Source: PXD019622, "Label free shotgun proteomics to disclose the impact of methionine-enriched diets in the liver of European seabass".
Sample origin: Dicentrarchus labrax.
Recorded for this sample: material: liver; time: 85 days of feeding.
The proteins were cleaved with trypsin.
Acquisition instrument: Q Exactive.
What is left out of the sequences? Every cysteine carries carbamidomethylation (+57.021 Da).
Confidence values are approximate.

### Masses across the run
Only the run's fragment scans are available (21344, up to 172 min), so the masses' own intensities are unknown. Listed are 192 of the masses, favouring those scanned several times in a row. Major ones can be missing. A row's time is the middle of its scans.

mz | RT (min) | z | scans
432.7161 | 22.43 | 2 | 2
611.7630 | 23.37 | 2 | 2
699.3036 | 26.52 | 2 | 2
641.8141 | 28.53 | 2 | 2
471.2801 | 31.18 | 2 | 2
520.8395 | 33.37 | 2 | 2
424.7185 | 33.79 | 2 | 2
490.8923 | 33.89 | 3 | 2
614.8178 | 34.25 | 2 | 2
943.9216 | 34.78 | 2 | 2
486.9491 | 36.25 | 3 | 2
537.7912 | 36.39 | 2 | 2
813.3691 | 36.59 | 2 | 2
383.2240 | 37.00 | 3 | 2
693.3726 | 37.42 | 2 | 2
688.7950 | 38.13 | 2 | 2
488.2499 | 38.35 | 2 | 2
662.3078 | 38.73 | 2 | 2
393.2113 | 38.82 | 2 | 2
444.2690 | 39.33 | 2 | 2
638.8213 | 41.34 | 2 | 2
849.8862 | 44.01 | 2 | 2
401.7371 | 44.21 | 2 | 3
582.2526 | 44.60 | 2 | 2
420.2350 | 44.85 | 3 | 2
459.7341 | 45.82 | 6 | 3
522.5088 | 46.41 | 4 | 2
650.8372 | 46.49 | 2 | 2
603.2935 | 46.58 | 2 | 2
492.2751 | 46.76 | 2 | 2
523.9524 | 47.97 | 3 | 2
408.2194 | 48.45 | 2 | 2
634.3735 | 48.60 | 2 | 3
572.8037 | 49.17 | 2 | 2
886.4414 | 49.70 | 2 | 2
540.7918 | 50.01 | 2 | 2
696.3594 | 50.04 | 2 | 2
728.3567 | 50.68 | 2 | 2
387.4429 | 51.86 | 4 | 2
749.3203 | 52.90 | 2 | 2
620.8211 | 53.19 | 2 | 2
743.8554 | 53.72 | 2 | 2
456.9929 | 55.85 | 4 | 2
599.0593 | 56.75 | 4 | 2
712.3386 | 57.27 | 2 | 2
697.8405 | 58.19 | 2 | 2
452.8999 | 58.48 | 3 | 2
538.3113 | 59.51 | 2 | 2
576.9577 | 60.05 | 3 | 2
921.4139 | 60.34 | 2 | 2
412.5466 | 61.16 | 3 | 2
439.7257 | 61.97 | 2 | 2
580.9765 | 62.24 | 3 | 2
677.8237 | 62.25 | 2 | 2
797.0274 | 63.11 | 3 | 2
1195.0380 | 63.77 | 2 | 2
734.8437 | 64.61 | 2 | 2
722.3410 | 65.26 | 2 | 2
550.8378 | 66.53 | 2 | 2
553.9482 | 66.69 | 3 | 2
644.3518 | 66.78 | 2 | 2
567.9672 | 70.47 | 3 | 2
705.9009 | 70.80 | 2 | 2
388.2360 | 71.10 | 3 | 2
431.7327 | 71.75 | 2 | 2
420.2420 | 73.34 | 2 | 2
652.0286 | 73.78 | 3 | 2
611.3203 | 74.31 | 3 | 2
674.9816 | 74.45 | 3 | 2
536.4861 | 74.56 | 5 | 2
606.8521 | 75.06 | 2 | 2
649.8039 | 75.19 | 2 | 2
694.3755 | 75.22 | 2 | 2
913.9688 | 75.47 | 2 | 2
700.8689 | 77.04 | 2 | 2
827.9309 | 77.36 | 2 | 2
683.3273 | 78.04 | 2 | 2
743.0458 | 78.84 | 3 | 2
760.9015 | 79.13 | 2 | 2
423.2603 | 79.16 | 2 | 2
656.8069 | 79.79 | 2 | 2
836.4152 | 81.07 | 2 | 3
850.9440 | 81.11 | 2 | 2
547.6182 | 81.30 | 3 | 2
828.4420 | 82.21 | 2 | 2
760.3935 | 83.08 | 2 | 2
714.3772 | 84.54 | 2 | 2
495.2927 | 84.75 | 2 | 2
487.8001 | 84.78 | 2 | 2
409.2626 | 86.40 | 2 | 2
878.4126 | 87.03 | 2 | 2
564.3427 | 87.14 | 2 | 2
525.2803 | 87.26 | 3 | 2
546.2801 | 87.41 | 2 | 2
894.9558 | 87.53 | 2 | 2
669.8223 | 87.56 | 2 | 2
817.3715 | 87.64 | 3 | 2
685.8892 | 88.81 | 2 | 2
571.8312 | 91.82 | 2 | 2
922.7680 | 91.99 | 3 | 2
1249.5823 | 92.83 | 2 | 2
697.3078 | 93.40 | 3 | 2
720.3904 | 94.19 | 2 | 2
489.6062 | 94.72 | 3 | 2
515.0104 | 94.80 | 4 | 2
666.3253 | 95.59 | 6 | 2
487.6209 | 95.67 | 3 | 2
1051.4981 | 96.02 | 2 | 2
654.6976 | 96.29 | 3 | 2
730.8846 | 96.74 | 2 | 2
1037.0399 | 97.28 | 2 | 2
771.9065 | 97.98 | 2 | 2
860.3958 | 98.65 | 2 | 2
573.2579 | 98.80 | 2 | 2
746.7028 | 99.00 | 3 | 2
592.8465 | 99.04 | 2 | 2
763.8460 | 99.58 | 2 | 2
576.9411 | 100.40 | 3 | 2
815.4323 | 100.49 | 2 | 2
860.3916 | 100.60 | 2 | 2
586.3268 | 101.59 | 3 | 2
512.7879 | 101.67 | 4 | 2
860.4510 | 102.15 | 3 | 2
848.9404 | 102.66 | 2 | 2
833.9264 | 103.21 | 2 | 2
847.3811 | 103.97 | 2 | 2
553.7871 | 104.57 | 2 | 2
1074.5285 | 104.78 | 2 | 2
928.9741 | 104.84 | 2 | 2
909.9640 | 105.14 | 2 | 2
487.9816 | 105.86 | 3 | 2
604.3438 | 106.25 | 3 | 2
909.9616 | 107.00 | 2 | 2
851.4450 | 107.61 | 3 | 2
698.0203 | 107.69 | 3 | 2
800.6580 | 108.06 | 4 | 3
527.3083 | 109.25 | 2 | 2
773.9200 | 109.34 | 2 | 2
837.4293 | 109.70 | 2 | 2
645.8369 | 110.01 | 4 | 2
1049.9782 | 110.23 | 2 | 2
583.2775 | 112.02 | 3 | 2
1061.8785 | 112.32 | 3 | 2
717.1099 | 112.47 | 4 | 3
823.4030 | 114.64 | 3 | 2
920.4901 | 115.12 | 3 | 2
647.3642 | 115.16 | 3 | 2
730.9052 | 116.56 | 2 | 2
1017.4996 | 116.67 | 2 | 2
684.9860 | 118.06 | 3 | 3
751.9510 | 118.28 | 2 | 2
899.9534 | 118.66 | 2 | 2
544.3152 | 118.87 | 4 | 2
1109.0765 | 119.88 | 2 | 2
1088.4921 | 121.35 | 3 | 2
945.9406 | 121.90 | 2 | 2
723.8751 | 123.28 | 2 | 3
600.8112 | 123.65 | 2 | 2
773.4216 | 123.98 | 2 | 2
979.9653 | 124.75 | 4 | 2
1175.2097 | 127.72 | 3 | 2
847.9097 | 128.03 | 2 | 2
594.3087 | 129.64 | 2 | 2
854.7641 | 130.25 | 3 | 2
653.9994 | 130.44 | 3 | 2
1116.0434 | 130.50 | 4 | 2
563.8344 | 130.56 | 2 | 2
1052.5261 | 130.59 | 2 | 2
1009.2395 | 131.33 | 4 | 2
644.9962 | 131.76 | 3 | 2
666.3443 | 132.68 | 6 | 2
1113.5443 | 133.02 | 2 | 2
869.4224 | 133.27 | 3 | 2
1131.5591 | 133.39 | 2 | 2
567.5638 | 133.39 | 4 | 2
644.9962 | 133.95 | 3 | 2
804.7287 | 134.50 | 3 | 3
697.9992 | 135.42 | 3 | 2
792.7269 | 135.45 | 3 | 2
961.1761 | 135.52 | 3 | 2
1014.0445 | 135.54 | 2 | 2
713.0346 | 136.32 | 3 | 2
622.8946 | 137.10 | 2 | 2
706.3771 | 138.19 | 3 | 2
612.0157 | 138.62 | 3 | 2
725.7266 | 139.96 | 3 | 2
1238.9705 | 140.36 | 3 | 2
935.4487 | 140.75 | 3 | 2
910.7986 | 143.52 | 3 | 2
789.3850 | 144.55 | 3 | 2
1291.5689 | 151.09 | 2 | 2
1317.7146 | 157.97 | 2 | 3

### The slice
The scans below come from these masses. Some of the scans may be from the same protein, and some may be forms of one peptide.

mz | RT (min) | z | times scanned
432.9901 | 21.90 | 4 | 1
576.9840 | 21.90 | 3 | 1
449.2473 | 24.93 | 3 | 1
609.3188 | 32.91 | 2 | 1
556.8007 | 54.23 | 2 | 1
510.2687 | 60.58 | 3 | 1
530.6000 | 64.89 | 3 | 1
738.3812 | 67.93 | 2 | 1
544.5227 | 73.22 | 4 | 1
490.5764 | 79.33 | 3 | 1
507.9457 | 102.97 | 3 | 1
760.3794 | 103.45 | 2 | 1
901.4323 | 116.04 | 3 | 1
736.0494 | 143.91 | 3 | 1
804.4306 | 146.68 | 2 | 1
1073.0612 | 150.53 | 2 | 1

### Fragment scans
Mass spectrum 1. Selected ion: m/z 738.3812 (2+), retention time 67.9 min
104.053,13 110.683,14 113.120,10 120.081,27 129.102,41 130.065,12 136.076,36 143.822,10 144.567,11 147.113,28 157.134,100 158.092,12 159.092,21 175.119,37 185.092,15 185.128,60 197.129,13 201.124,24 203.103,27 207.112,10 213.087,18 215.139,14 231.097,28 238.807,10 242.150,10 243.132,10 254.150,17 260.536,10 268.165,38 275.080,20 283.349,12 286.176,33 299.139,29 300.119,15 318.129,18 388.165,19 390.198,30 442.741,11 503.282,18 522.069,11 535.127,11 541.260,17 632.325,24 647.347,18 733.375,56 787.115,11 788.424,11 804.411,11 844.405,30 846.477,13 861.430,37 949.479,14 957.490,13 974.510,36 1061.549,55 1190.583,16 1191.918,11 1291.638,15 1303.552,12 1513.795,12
Fragment ions: 147.11 (y1); 390.20 (y3); 503.28 (y4); 632.33 (y5); 733.38 (y6); 861.43 (y7); 974.51 (y8); 1061.55 (y9); 1190.58 (y10); 1291.64 (y11); 185.13 (b2); 286.18 (b3); 129.10 (y1-H2O); 844.41 (y7-NH3); 957.49 (y8-NH3); 268.17 (b3-H2O); 157.13 (a2); 197.13 (int(LT-H2O)); 201.12 (int(SL)); 203.10 (int(TE-CO)); 213.09 (int(TE-H2O)); 215.14 (int(LT)); 231.10 (int(TE)); 242.15 (int(LQ)); 243.13 (int(EL)); 300.12 (int(TES-H2O)); 318.13 (int(TES))
Shortlist: {"ALTESLQTELNEK": "99%"}

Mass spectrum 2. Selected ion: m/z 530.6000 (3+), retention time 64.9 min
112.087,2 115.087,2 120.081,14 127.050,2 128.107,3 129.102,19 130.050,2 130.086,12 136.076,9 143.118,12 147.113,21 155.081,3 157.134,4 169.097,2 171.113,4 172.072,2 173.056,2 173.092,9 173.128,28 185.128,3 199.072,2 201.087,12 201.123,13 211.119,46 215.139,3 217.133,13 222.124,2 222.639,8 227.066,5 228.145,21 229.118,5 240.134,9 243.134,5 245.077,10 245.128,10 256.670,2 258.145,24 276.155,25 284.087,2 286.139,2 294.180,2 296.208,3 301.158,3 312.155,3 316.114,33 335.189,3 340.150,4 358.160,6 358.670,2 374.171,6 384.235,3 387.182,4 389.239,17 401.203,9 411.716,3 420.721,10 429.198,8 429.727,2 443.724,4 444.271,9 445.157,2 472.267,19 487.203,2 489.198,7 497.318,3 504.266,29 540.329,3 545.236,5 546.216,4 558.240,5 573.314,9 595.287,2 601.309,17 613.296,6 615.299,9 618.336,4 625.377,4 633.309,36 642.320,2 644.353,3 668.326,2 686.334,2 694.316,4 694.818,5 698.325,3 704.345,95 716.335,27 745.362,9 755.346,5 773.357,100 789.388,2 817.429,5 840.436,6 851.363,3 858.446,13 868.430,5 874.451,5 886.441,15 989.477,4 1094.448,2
Fragment ions: 147.11 (y1); 276.16 (y2); 389.24 (y3); 504.27 (y4); 633.31 (y5); 704.35 (y6); 817.43 (y7); 874.45 (y8); 989.48 (y9); 228.15 (b2); 472.27 (b4); 601.31 (b5); 301.16 (b5++); 716.34 (b6); 358.67 (b6++); 773.36 (b7); 387.18 (b7++); 886.44 (b8); 443.72 (b8++); 129.10 (y1-H2O); 130.09 (y1-NH3); 258.15 (y2-H2O); 615.30 (y5-H2O); 686.33 (y6-H2O); 211.12 (b2-NH3); 698.33 (b6-H2O); 755.35 (b7-H2O); 868.43 (b8-H2O); 444.27 (a4); 573.31 (a5); 745.36 (a7); 858.45 (a8); 143.12 (int(GL-CO)); 157.13 (int(LA-CO)); 171.11 (int(GL)); 173.06 (int(DG)); 173.09 (int(AE-CO)); 185.13 (int(LA)); 201.09 (int(AE)); 201.12 (int(DI-CO)); 215.14 (int(IE-CO)); 217.13 (int(PF-CO)); 227.07 (int(ED-H2O)); 229.12 (int(DI)); 243.13 (int(IE)); 245.08 (int(ED)); 245.13 (int(PF)); 286.14 (int(DGL)); 316.11 (int(AED)); 340.15 (int(EDI-H2O)); 358.16 (int(EDI)); 374.17 (int(PFE)); 429.20 (int(LAED)); 487.20 (int(EDIE)); 489.20 (int(PFED)); 546.22 (int(PFEDG)); 112.09 (Imm-R-NH3); 120.08 (Imm-F)
Shortlist: {"ARPFEDGLAEDIEK": "99%"}

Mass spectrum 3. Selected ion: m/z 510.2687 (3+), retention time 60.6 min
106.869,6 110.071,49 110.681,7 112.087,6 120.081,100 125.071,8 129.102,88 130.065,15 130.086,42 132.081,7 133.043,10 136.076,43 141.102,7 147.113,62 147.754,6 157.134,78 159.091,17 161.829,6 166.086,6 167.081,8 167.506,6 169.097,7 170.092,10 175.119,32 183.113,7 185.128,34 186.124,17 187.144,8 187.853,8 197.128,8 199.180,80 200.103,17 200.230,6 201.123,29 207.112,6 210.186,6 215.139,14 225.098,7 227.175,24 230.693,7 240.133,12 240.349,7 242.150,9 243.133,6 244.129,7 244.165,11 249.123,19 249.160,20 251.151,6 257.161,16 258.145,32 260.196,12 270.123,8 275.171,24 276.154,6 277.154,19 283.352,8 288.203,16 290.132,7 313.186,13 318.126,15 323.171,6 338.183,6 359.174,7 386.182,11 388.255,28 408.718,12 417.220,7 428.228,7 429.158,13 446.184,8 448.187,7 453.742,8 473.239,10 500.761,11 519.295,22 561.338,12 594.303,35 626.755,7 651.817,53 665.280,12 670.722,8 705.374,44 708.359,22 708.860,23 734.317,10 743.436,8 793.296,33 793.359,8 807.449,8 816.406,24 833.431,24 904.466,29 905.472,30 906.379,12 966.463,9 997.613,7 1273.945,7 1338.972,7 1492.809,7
Fragment ions: 175.12 (y1); 288.20 (y2); 408.72 (y6++); 473.24 (y7++); 594.30 (y9++); 651.82 (y10++); 708.36 (y11++); 227.18 (b2); 199.18 (a2); 112.09 (Imm-R-NH3); 708.86 (y11++ isotope)
Shortlist: {"ILDLEEENERLR": "95%"}

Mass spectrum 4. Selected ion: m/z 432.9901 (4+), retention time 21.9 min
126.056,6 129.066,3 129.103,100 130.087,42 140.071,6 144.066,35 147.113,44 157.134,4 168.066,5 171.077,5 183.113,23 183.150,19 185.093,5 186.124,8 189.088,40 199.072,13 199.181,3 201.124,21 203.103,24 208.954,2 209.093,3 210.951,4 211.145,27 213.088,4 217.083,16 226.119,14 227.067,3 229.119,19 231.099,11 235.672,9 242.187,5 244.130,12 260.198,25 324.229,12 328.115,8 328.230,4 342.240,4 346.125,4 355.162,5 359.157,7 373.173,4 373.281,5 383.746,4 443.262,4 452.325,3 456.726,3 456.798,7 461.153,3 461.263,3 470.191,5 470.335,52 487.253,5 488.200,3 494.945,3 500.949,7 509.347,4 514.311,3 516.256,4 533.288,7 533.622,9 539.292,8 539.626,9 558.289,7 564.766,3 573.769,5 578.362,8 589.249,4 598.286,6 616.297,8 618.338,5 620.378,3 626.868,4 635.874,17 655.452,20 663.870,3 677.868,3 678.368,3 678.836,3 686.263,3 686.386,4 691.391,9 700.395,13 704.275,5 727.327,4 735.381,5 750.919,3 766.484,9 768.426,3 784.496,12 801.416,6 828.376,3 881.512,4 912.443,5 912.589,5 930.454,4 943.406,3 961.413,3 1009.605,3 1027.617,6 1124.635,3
Fragment ions: 147.11 (y1); 260.20 (y2); 373.28 (y3); 470.34 (y4); 235.67 (y4++); 655.45 (y6); 328.23 (y6++); 784.50 (y7); 912.59 (y8); 456.80 (y8++); 1027.62 (y9); 514.31 (y9++); 578.36 (y10++); 635.87 (y11++); 700.40 (y12++); 750.92 (y13++); 500.95 (y13+++); 539.29 (y14+++); 229.12 (b2); 678.84 (b12++); 735.38 (b13++); 129.10 (y1-H2O); 130.09 (y1-NH3); 242.19 (y2-H2O); 452.33 (y4-H2O); 766.48 (y7-H2O); 383.75 (y7-H2O++); 1009.61 (y9-H2O); 626.87 (y11-H2O++); 691.39 (y12-H2O++); 201.12 (a2); 324.23 (int(PLL)); 328.12 (int(DTE-H2O)); 346.13 (int(DTE)); 355.16 (int(EDK-H2O)); 359.16 (int(DKD)); 373.17 (int(EDK)); 443.26 (int(KEGK)); 461.15 (int(DTED)); 487.25 (int(DKDK)); 488.20 (int(EDKD)); 539.63 (y14+++ isotope)
Shortlist: {"LDTEDKDKEGKPLLK": "99%"}

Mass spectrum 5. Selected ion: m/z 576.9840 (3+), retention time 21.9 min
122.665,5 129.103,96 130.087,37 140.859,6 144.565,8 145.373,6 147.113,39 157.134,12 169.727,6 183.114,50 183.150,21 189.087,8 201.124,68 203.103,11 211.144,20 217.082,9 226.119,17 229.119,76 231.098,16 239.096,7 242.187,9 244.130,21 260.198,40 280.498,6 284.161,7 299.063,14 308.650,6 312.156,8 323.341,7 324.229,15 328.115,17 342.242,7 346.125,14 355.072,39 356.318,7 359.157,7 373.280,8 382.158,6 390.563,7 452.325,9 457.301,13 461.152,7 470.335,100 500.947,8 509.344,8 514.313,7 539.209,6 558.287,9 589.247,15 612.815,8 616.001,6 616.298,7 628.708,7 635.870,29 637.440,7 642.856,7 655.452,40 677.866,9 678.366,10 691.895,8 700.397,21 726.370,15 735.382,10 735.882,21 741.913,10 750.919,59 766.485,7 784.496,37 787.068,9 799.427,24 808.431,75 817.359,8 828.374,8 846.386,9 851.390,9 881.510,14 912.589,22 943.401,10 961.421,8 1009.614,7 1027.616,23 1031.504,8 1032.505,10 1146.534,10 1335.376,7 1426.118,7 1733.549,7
Same neutral mass as scan 4, at another charge and at about the same time. The peaks in common include scan 4's y7, y8, y9, y9++, y11++, y12++, y13++ and y13+++.
Fragment ions: 147.11 (y1); 260.20 (y2); 373.28 (y3); 470.34 (y4); 655.45 (y6); 784.50 (y7); 912.59 (y8); 1027.62 (y9); 514.31 (y9++); 635.87 (y11++); 700.40 (y12++); 750.92 (y13++); 500.95 (y13+++); 808.43 (y14++); 229.12 (b2); 817.36 (b7); 735.38 (b13++); 129.10 (y1-H2O); 130.09 (y1-NH3); 242.19 (y2-H2O); 452.33 (y4-H2O); 766.49 (y7-H2O); 1009.61 (y9-H2O); 741.91 (y13-H2O++); 799.43 (y14-H2O++); 312.16 (b3-H2O); 726.37 (b13-H2O++); 201.12 (a2); 183.15 (int(PL-CO)); 189.09 (int(DT-CO)); 203.10 (int(TE-CO)); 211.14 (int(PL)); 217.08 (int(DT)); 231.10 (int(TE)); 244.13 (int(DK)); 324.23 (int(PLL)); 328.12 (int(DTE-H2O)); 346.13 (int(DTE)); 359.16 (int(DKD)); 461.15 (int(DTED))
Shortlist: {"LDTEDKDKEGKPLLK": "99%"}

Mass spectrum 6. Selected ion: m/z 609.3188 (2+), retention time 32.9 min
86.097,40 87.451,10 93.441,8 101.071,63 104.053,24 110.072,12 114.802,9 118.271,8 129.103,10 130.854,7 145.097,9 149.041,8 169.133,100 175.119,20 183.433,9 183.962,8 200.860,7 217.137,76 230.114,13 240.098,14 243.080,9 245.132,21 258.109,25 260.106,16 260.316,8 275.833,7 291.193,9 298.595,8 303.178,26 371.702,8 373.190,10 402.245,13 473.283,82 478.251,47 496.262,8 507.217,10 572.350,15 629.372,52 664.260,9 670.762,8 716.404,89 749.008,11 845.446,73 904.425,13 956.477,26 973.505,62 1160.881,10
Fragment ions: 175.12 (y1); 303.18 (y2); 402.25 (y3); 473.28 (y4); 572.35 (y5); 629.37 (y6); 716.40 (y7); 845.45 (y8); 973.51 (y9); 245.13 (b2); 373.19 (b3); 956.48 (y9-NH3); 478.25 (y9-H2O++); 217.14 (a2); 230.11 (int(QE-CO)); 240.10 (int(QE-H2O)); 258.11 (int(QE)); 260.11 (int(MQ)); 86.10 (Imm-L/I); 101.07 (Imm-Q); 104.05 (Imm-M)
Shortlist: {"LMQESGVAVQR": "99%"}

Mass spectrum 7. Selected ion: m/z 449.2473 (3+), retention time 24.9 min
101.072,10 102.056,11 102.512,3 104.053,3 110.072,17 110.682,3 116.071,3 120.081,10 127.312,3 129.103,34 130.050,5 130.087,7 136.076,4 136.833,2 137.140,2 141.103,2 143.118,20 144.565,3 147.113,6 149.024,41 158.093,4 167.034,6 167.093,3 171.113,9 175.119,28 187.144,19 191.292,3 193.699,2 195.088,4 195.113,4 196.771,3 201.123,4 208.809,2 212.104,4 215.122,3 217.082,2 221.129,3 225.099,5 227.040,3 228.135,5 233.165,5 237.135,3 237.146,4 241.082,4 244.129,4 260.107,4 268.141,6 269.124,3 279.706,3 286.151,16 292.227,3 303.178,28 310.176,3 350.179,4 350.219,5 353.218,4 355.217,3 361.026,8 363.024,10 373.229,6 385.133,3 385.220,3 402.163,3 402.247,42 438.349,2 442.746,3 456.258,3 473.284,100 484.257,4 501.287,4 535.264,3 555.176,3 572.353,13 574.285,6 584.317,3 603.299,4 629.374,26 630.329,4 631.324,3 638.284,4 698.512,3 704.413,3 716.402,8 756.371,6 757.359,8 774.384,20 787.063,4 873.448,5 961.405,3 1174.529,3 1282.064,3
Relative to scan 6, the neutral mass is about 128.10 Da heavier. Shared peaks include that scan's y1, y2, y3, y4, y5, y6 and y7. Shifted by that mass: scan 6's b2 to 373.23 (b3 here), b3 to 501.29 (b4 here).
Fragment ions: 175.12 (y1); 303.18 (y2); 402.25 (y3); 473.28 (y4); 237.15 (y4++); 572.35 (y5); 629.37 (y6); 716.40 (y7); 373.23 (b3); 501.29 (b4); 630.33 (b5); 774.38 (b7); 873.45 (b8); 158.09 (y1-NH3); 286.15 (y2-NH3); 385.22 (y3-NH3); 456.26 (y4-NH3); 355.22 (b3-H2O); 484.26 (b4-NH3); 350.18 (b6-H2O++); 756.37 (b7-H2O); 757.36 (b7-NH3); 143.12 (int(VA-CO)); 171.11 (int(VA)); 217.08 (int(ES)); 228.14 (int(VQ)); 244.13 (int(SGV)); 260.11 (int(MQ)); 402.16 (int(QESG)); 101.07 (Imm-Q); 102.06 (Imm-E); 104.05 (Imm-M)
Shortlist: {"KLMQESGVAVQR": "99%"}

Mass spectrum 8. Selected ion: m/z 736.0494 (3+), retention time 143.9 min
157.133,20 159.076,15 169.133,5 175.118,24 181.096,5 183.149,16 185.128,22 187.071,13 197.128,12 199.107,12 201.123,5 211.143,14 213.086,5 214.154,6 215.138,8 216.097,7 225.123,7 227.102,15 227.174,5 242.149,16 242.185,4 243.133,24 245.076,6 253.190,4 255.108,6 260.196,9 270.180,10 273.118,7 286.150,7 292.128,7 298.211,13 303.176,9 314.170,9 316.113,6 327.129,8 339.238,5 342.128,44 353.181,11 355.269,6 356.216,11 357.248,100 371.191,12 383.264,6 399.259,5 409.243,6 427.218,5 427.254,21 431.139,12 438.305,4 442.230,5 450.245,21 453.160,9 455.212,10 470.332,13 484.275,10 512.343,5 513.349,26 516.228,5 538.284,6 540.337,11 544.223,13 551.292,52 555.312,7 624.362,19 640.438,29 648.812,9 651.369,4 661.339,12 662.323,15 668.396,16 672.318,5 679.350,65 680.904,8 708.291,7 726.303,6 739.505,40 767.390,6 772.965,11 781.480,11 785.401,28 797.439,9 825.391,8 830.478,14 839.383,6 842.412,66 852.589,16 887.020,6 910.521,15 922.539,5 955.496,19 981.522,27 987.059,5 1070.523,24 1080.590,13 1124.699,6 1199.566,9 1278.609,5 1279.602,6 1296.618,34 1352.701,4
Fragment ions: 175.12 (y1); 303.18 (y2); 450.25 (y3); 551.29 (y4); 679.35 (y5); 842.41 (y6); 955.50 (y7); 1070.52 (y8); 1199.57 (y9); 1296.62 (y10); 648.81 (y10++); 185.13 (b2); 298.21 (b3); 427.25 (b4); 540.34 (b5); 668.40 (b6); 781.48 (b7); 910.52 (b8); 286.15 (y2-NH3); 661.34 (y5-H2O); 662.32 (y5-NH3); 825.39 (y6-NH3); 1278.61 (y10-H2O); 1279.60 (y10-NH3); 409.24 (b4-H2O); 651.37 (b6-NH3); 157.13 (a2); 399.26 (a4); 512.34 (a5); 342.13 (int(PED)); 353.18 (int(ELQ-H2O)); 356.22 (int(LLE)); 371.19 (int(ELQ)); 455.21 (int(PEDL)); 484.28 (int(LELQ))
Shortlist: {"ALLELQLEPEDLYQTFQR": "99%"}

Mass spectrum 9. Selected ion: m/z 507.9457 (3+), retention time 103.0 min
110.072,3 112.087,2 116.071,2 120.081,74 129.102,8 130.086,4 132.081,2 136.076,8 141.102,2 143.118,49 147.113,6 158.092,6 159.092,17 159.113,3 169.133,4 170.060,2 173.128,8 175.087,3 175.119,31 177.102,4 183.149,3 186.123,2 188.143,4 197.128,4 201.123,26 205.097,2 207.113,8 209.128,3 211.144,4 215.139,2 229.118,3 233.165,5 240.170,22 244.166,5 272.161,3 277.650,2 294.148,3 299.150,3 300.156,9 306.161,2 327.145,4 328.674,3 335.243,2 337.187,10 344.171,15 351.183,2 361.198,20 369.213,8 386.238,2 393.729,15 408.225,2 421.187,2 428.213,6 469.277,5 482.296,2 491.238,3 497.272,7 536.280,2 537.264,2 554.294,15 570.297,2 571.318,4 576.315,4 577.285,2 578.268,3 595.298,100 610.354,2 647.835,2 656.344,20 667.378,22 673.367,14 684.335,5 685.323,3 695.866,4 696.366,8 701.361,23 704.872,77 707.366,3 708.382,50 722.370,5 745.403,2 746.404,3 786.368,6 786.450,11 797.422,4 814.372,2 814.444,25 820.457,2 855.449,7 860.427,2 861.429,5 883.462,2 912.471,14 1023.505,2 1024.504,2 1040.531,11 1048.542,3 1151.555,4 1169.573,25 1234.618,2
Fragment ions: -
Shortlist: no peptide assigned

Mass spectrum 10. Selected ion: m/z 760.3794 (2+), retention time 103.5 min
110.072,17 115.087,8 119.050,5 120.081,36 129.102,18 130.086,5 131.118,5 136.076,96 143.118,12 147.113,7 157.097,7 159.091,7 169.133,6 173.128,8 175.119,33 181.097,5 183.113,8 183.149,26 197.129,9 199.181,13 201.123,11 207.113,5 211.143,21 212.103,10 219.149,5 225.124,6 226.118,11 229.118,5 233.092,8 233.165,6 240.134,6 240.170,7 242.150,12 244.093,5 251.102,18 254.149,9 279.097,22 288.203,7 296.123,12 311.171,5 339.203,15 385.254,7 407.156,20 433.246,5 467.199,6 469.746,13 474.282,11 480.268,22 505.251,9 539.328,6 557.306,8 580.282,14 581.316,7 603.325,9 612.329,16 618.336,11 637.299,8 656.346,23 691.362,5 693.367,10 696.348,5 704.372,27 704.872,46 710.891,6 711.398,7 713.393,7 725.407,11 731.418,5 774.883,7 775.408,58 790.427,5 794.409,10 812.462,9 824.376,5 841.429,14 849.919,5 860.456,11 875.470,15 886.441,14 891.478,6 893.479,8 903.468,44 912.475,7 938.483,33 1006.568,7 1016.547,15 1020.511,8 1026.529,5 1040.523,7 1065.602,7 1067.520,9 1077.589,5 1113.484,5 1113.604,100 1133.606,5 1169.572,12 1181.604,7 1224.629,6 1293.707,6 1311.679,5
Fragment ions: 175.12 (y1); 288.20 (y2); 474.28 (y3); 603.33 (y4); 704.37 (y5); 775.41 (y6); 903.47 (y7); 1016.55 (y8); 1113.60 (y9); 557.31 (y9++); 279.10 (b2); 407.16 (b3); 886.44 (y7-NH3); 1224.63 (y10-NH3); 612.33 (y10-H2O++); 251.10 (a2); 339.20 (int(QPL)); 136.08 (Imm-Y); 159.09 (Imm-W)
Shortlist: {"YDQPLQATEWLR": "99%"}

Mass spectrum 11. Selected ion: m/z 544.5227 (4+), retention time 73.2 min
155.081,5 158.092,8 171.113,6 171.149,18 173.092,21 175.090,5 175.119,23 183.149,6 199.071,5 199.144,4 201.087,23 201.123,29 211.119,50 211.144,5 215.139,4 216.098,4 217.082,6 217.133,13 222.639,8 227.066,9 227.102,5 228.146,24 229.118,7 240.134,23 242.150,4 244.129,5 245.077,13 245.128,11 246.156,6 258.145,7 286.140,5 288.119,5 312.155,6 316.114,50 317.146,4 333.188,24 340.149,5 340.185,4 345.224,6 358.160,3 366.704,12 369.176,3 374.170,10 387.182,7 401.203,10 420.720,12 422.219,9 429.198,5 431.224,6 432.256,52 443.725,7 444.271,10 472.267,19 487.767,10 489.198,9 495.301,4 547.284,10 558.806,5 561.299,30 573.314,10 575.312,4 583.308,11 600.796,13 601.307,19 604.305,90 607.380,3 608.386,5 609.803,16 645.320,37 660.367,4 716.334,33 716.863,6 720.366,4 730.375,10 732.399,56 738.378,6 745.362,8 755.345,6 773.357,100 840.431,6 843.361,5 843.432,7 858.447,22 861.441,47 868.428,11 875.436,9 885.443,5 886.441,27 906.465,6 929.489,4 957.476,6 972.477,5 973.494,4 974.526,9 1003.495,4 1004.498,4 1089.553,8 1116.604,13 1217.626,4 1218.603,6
Compared with scan 2, the neutral mass is about 585.28 Da heavier. Recurring here: scan 2's b2, b4, b5, b6, b7, b7++, b8 and b8++. Moved by the same mass: scan 2's y1 to 732.40 (y7 here), y2 to 861.44 (y8 here), y3 to 974.53 (y9 here), y4 to 1089.55 (y10 here), y5 to 1218.60 (y11 here).
Fragment ions: 175.12 (y1); 246.16 (y2); 333.19 (y3); 432.26 (y4); 547.28 (y5); 604.31 (y6); 732.40 (y7); 366.70 (y7++); 861.44 (y8); 431.22 (y8++); 974.53 (y9); 487.77 (y9++); 1089.55 (y10); 1218.60 (y11); 609.80 (y11++); 645.32 (y12++); 730.38 (y14++); 228.15 (b2); 472.27 (b4); 601.31 (b5); 716.33 (b6); 773.36 (b7); 387.18 (b7++); 886.44 (b8); 443.73 (b8++); 957.48 (b9); 158.09 (y1-NH3); 843.43 (y8-H2O); 422.22 (y8-H2O++); 600.80 (y11-H2O++); 211.12 (b2-NH3); 755.35 (b7-H2O); 868.43 (b8-H2O); 444.27 (a4); 573.31 (a5); 745.36 (a7); 858.45 (a8); 929.49 (a9); 171.11 (int(GL)); 173.09 (int(AE-CO)); 201.09 (int(AE)); 201.12 (int(DI-CO)); 217.08 (int(ED-CO)); 217.13 (int(PF-CO)); 227.07 (int(ED-H2O)); 229.12 (int(DI)); 240.13 (int(EK-H2O)); 242.15 (int(GLA)); 245.08 (int(ED)); 245.13 (int(PF)); 258.15 (int(EK)); 286.14 (int(DGL)); 316.11 (int(AED)); 340.15 (int(EDI-H2O)); 358.16 (int(EDI)); 374.17 (int(PFE)); 429.20 (int(LAED)); 489.20 (int(PFED))
Shortlist: {"ARPFEDGLAEDIEKGDVSAR": "99%"}

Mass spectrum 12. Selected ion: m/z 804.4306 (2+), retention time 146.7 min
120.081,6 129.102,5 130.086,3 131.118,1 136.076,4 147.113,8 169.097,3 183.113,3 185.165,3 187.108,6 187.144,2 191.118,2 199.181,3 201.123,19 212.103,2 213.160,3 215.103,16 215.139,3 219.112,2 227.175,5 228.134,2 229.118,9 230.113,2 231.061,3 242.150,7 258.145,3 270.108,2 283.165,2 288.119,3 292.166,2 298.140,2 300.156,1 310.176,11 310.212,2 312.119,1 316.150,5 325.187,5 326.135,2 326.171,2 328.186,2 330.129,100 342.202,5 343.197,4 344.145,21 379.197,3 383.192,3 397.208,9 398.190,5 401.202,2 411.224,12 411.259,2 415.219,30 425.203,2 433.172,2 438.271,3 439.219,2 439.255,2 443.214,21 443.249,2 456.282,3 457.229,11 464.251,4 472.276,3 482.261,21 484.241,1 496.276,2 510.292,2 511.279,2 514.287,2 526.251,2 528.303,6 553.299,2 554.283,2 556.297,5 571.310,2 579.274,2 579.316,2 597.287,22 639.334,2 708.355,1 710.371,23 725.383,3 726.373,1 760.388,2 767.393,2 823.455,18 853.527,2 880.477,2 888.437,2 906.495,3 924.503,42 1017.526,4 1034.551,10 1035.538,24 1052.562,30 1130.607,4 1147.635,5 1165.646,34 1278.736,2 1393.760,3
Fragment ions: 147.11 (y1); 310.18 (y2); 411.22 (y3); 482.26 (y4); 597.29 (y5); 710.37 (y6); 823.46 (y7); 924.50 (y8); 1052.56 (y9); 1165.65 (y10); 1278.74 (y11); 1393.76 (y12); 215.10 (b2); 330.13 (b3); 443.21 (b4); 556.30 (b5); 129.10 (y1-H2O); 130.09 (y1-NH3); 292.17 (y2-H2O); 464.25 (y4-H2O); 579.27 (y5-H2O); 906.50 (y8-H2O); 1034.55 (y9-H2O); 1035.54 (y9-NH3); 1147.64 (y10-H2O); 312.12 (b3-H2O); 425.20 (b4-H2O); 767.39 (b7-H2O); 880.48 (b8-H2O); 187.11 (a2); 415.22 (a4); 528.30 (a5); 187.14 (int(TL-CO)); 199.18 (int(IL-CO)); 201.12 (int(DI-CO)); 212.10 (int(QT-H2O)); 215.14 (int(TL)); 227.18 (int(IL)); 229.12 (int(DI)); 230.11 (int(QT)); 231.06 (int(DD)); 242.15 (int(LQ)); 270.11 (int(DAT-H2O)); 288.12 (int(DAT)); 300.16 (int(IDA)); 325.19 (int(LQT-H2O)); 342.20 (int(DIL)); 343.20 (int(LQT)); 344.15 (int(DDI)); 401.20 (int(IDAT)); 443.25 (int(TLID)); 456.28 (int(ILQT)); 457.23 (int(DDIL)); 136.08 (Imm-Y)
Shortlist: {"VDDILQTLIDATYK": "99%"}

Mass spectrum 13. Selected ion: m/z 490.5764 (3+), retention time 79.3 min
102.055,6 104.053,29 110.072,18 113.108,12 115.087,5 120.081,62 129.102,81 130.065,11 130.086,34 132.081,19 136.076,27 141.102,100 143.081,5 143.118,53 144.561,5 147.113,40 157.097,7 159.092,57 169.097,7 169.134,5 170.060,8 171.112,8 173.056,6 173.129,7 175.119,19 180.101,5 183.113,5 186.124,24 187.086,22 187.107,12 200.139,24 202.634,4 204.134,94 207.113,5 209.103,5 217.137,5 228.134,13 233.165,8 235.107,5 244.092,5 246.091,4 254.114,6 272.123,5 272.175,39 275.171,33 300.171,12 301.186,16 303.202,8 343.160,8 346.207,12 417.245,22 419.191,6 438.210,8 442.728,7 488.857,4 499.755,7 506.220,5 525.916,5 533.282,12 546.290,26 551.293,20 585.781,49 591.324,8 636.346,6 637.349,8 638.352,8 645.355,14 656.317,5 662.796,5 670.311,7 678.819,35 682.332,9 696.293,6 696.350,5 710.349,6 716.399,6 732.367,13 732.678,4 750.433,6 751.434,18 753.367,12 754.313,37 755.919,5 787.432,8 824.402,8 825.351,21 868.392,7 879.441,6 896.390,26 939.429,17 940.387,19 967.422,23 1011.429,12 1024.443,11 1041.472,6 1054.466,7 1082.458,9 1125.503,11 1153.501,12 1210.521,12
Fragment ions: 147.11 (y1); 204.13 (y2); 275.17 (y3); 346.21 (y4); 417.25 (y5); 499.76 (y9++); 585.78 (y11++); 678.82 (y12++); 300.17 (b2); 129.10 (y1-H2O); 130.09 (y1-NH3); 186.12 (y2-H2O); 187.11 (y2-NH3); 670.31 (y12-NH3++); 272.18 (a2); 120.08 (Imm-F); 136.08 (Imm-Y); 159.09 (Imm-W)
Shortlist: {"LWGDRYFDAAAGK": "99%"}

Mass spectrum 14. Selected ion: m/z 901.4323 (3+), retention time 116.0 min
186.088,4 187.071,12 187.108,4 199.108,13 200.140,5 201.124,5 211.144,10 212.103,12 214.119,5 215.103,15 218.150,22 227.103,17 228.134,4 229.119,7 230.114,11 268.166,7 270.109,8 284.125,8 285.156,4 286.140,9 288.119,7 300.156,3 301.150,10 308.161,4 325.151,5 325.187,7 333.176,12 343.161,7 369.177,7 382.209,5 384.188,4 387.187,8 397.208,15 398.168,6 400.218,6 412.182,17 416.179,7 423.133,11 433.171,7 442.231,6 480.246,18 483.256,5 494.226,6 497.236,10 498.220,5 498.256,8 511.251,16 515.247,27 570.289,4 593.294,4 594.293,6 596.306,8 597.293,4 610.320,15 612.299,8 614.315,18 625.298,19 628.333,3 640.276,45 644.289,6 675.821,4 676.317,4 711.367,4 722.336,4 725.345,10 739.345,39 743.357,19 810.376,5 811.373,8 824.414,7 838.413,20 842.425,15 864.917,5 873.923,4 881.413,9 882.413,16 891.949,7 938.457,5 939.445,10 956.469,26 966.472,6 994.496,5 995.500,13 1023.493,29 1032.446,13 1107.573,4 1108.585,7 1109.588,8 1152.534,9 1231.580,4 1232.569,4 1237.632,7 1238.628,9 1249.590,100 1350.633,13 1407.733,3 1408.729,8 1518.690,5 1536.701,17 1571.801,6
Fragment ions: 218.15 (y2); 333.18 (y3); 480.25 (y4); 640.28 (y5); 739.35 (y6); 838.41 (y7); 966.47 (y8); 1023.49 (y9); 1152.53 (y10); 1249.59 (y11); 625.30 (y11++); 1350.63 (y12); 675.82 (y12++); 1536.70 (y14); 873.92 (y16++); 215.10 (b2); 286.14 (b3); 387.19 (b4); 515.25 (b5); 614.32 (b6); 743.36 (b7); 842.43 (b8); 956.47 (b9); 200.14 (y2-H2O); 201.12 (y2-NH3); 1231.58 (y11-H2O); 1232.57 (y11-NH3); 1518.69 (y14-H2O); 864.92 (y16-H2O++); 369.18 (b4-H2O); 497.24 (b5-H2O); 498.22 (b5-NH3); 596.31 (b6-H2O); 597.29 (b6-NH3); 725.35 (b7-H2O); 824.41 (b8-H2O); 938.46 (b9-H2O); 939.45 (b9-NH3); 187.11 (a2); 186.09 (int(GQ)); 187.07 (int(DA)); 199.11 (int(TP)); 211.14 (int(PL)); 212.10 (int(NP)); 214.12 (int(VN)); 227.10 (int(PE)); 228.13 (int(QV)); 229.12 (int(VE)); 268.17 (int(PLG)); 270.11 (int(DAT-H2O)); 284.13 (int(PEG)); 285.16 (int(GQV)); 288.12 (int(DAT)); 300.16 (int(LGE)); 301.15 (int(ATQ)); 325.15 (int(EVN-H2O)); 325.19 (int(NPL)); 343.16 (int(EVN)); 382.21 (int(NPLG)); 397.21 (int(PLGE)); 400.22 (int(ATQV)); 412.18 (int(PEGQ)); 416.18 (int(DATQ)); 423.13 (int(CFD)); 442.23 (int(VEVN)); 498.26 (int(PLGET)); 511.25 (int(PEGQV)); 610.32 (int(PEGQVV)); 676.32 (y12++ isotope)
Shortlist: {"VDATQVEVNPLGETPEGQVVCFDAK": "90%"}
Further peaks fit a co-eluting peptide: QTYGLELIASENFASR, charge 2, m/z 899.95; its peaks: 230.11 (b2); 810.38 (y7); 881.41 (y8); 994.50 (y9); 1107.57 (y10)

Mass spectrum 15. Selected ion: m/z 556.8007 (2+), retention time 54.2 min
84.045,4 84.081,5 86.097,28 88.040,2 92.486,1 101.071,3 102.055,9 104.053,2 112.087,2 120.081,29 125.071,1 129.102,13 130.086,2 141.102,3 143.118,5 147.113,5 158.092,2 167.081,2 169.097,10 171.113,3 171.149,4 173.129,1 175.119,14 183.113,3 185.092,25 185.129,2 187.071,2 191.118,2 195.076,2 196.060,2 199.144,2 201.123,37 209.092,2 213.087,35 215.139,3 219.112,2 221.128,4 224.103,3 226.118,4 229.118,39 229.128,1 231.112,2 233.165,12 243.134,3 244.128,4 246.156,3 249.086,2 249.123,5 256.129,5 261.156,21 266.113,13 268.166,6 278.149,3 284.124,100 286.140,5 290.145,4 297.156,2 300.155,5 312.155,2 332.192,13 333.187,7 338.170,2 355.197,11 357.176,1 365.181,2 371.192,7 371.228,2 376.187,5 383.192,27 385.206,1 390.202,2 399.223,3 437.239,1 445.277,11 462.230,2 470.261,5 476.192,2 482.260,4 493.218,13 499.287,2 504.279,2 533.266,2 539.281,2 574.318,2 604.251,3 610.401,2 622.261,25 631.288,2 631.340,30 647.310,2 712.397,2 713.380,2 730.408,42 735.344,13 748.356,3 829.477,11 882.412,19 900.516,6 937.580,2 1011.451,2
Fragment ions: 147.11 (y1); 261.16 (y2); 332.19 (y3); 445.28 (y4); 574.32 (y5); 631.34 (y6); 730.41 (y7); 829.48 (y8); 900.52 (y9); 499.29 (y10++); 213.09 (b2); 284.12 (b3); 383.19 (b4); 482.26 (b5); 539.28 (b6); 129.10 (y1-H2O); 130.09 (y1-NH3); 244.13 (y2-NH3); 712.40 (y7-H2O); 713.38 (y7-NH3); 195.08 (b2-H2O); 266.11 (b3-H2O); 365.18 (b4-H2O); 88.04 (a1); 185.09 (a2); 256.13 (a3); 355.20 (a4); 141.10 (int(PA-CO)); 143.12 (int(AV-CO)); 169.10 (int(PA)); 171.11 (int(AV)); 171.15 (int(VV-CO)); 185.13 (int(LA)); 187.07 (int(GE)); 199.14 (int(VV)); 215.14 (int(EL-CO)); 243.13 (int(EL)); 268.17 (int(PAV)); 286.14 (int(VGE)); 300.16 (int(GEL)); 371.19 (int(GELA)); 385.21 (int(VVGE)); 399.22 (int(VGEL)); 84.05 (Imm-E-H2O); 84.08 (Imm-K-NH3); 86.10 (Imm-L/I); 102.06 (Imm-E)
Shortlist: {"DPAVVGELANK": "99%"}
Further peaks fit a co-eluting peptide: TFTTQETITNAESAR, charge 3, m/z 557.27; its peaks: 175.12 (y1); 246.16 (y2); 249.12 (b2); 333.19 (y3); 462.23 (y4); 533.27 (y5); 647.31 (y6); 748.36 (y7)

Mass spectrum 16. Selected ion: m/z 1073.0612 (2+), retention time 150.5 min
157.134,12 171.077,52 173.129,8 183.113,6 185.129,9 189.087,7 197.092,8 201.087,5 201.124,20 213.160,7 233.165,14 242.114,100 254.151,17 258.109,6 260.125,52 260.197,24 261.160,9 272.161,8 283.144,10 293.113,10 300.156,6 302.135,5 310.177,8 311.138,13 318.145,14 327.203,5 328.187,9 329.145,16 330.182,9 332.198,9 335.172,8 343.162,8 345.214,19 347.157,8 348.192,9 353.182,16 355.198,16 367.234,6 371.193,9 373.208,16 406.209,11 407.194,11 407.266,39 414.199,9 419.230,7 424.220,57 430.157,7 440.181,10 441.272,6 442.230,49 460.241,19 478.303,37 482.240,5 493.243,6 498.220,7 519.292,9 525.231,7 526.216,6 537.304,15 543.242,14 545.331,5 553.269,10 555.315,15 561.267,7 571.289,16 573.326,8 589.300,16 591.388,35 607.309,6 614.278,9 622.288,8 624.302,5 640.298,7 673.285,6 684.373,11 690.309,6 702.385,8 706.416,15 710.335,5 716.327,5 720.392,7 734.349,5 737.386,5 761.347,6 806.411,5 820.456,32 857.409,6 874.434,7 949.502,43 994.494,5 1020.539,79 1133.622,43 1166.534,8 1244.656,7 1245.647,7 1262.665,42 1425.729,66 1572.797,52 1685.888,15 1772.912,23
Fragment ions: 260.20 (y2); 407.27 (y3); 478.30 (y4); 591.39 (y5); 706.42 (y6); 820.46 (y7); 949.50 (y8); 1020.54 (y9); 1133.62 (y10); 1262.67 (y11); 1425.73 (y12); 1572.80 (y13); 1685.89 (y14); 1772.91 (y15); 189.09 (b2); 260.13 (b3); 373.21 (b4); 460.24 (b5); 573.33 (b6); 720.39 (b7); 1244.66 (y11-H2O); 1245.65 (y11-NH3); 171.08 (b2-H2O); 242.11 (b3-H2O); 355.20 (b4-H2O); 442.23 (b5-H2O); 555.32 (b6-H2O); 702.39 (b7-H2O); 994.49 (b9-H2O); 345.21 (a4); 545.33 (a6); 157.13 (int(AI-CO)); 173.13 (int(IS-CO)); 183.11 (int(IS-H2O)); 185.13 (int(AI)); 201.09 (int(AE)); 201.12 (int(IS)); 233.17 (int(LF-CO)); 254.15 (int(AIS-H2O)); 261.16 (int(LF)); 272.16 (int(AIS)); 283.14 (int(FY-CO)); 293.11 (int(YE)); 300.16 (int(DLA)); 311.14 (int(FY)); 330.18 (int(SLF-H2O)); 332.20 (int(LAF)); 343.16 (int(NDL)); 348.19 (int(SLF)); 414.20 (int(NDLA)); 430.16 (int(AEND)); 440.18 (int(FYE)); 553.27 (int(LFYE))
Shortlist: {"STAISLFYELAENDLAFIK": "99%"}

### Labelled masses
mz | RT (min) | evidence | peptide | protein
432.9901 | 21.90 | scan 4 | LDTEDKDKEGKPLLK | Elongation factor 2 (A0A8C4GKB0)
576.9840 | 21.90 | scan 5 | LDTEDKDKEGKPLLK | Elongation factor 2 (A0A8C4GKB0)
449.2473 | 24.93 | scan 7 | KLMQESGVAVQR | SUCLG2
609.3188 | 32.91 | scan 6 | LMQESGVAVQR | SUCLG2
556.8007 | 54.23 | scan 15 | DPAVVGELANK | SUCLG2
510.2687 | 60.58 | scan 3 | ILDLEEENERLR | golgb1
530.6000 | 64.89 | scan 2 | ARPFEDGLAEDIEK | Elongation factor 2 (A0A8C4GKB0)
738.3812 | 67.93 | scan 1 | ALTESLQTELNEK | golgb1
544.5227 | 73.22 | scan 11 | ARPFEDGLAEDIEKGDVSAR | Elongation factor 2 (A0A8C4GKB0)
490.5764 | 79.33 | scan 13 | LWGDRYFDAAAGK | Elongation factor 2 (A0A8C4GKB0)
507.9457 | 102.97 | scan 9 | no label | -
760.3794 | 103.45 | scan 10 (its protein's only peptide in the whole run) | YDQPLQATEWLR | dap3 (rests on one peptide)
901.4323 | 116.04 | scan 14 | VDATQVEVNPLGETPEGQVVCFDAK | SUCLG2
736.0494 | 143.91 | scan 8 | ALLELQLEPEDLYQTFQR | Elongation factor 2 (A0A8C4GKB0)
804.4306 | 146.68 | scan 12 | VDDILQTLIDATYK | Lanosterol 14-alpha demethylase (A0A8P4K4J6)
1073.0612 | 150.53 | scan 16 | STAISLFYELAENDLAFIK | Elongation factor 2 (A0A8C4GKB0)

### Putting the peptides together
- Scans 1 and 3: 2 peptides of Golgin B1 (golgb1, A0A8C4HK71). These scans cover residues 1641-1652 and 2338-2350 of its 2975 residues.
- Scans 2, 4, 5, 8, 11, 13 and 16: 6 peptides of Elongation factor 2 (LOC127349691, A0A8C4GKB0). These scans cover residues 78-96, 169-186, 266-278, 329-343 and 612-631 of its 864 residues.
- Scans 6, 7, 14 and 15: 4 peptides of Succinate--CoA ligase [GDP-forming] subunit beta, mitochondrial (SUCLG2, A0A8P4GB30). These scans cover residues 47-58, 118-128 and 244-268 of its 440 residues.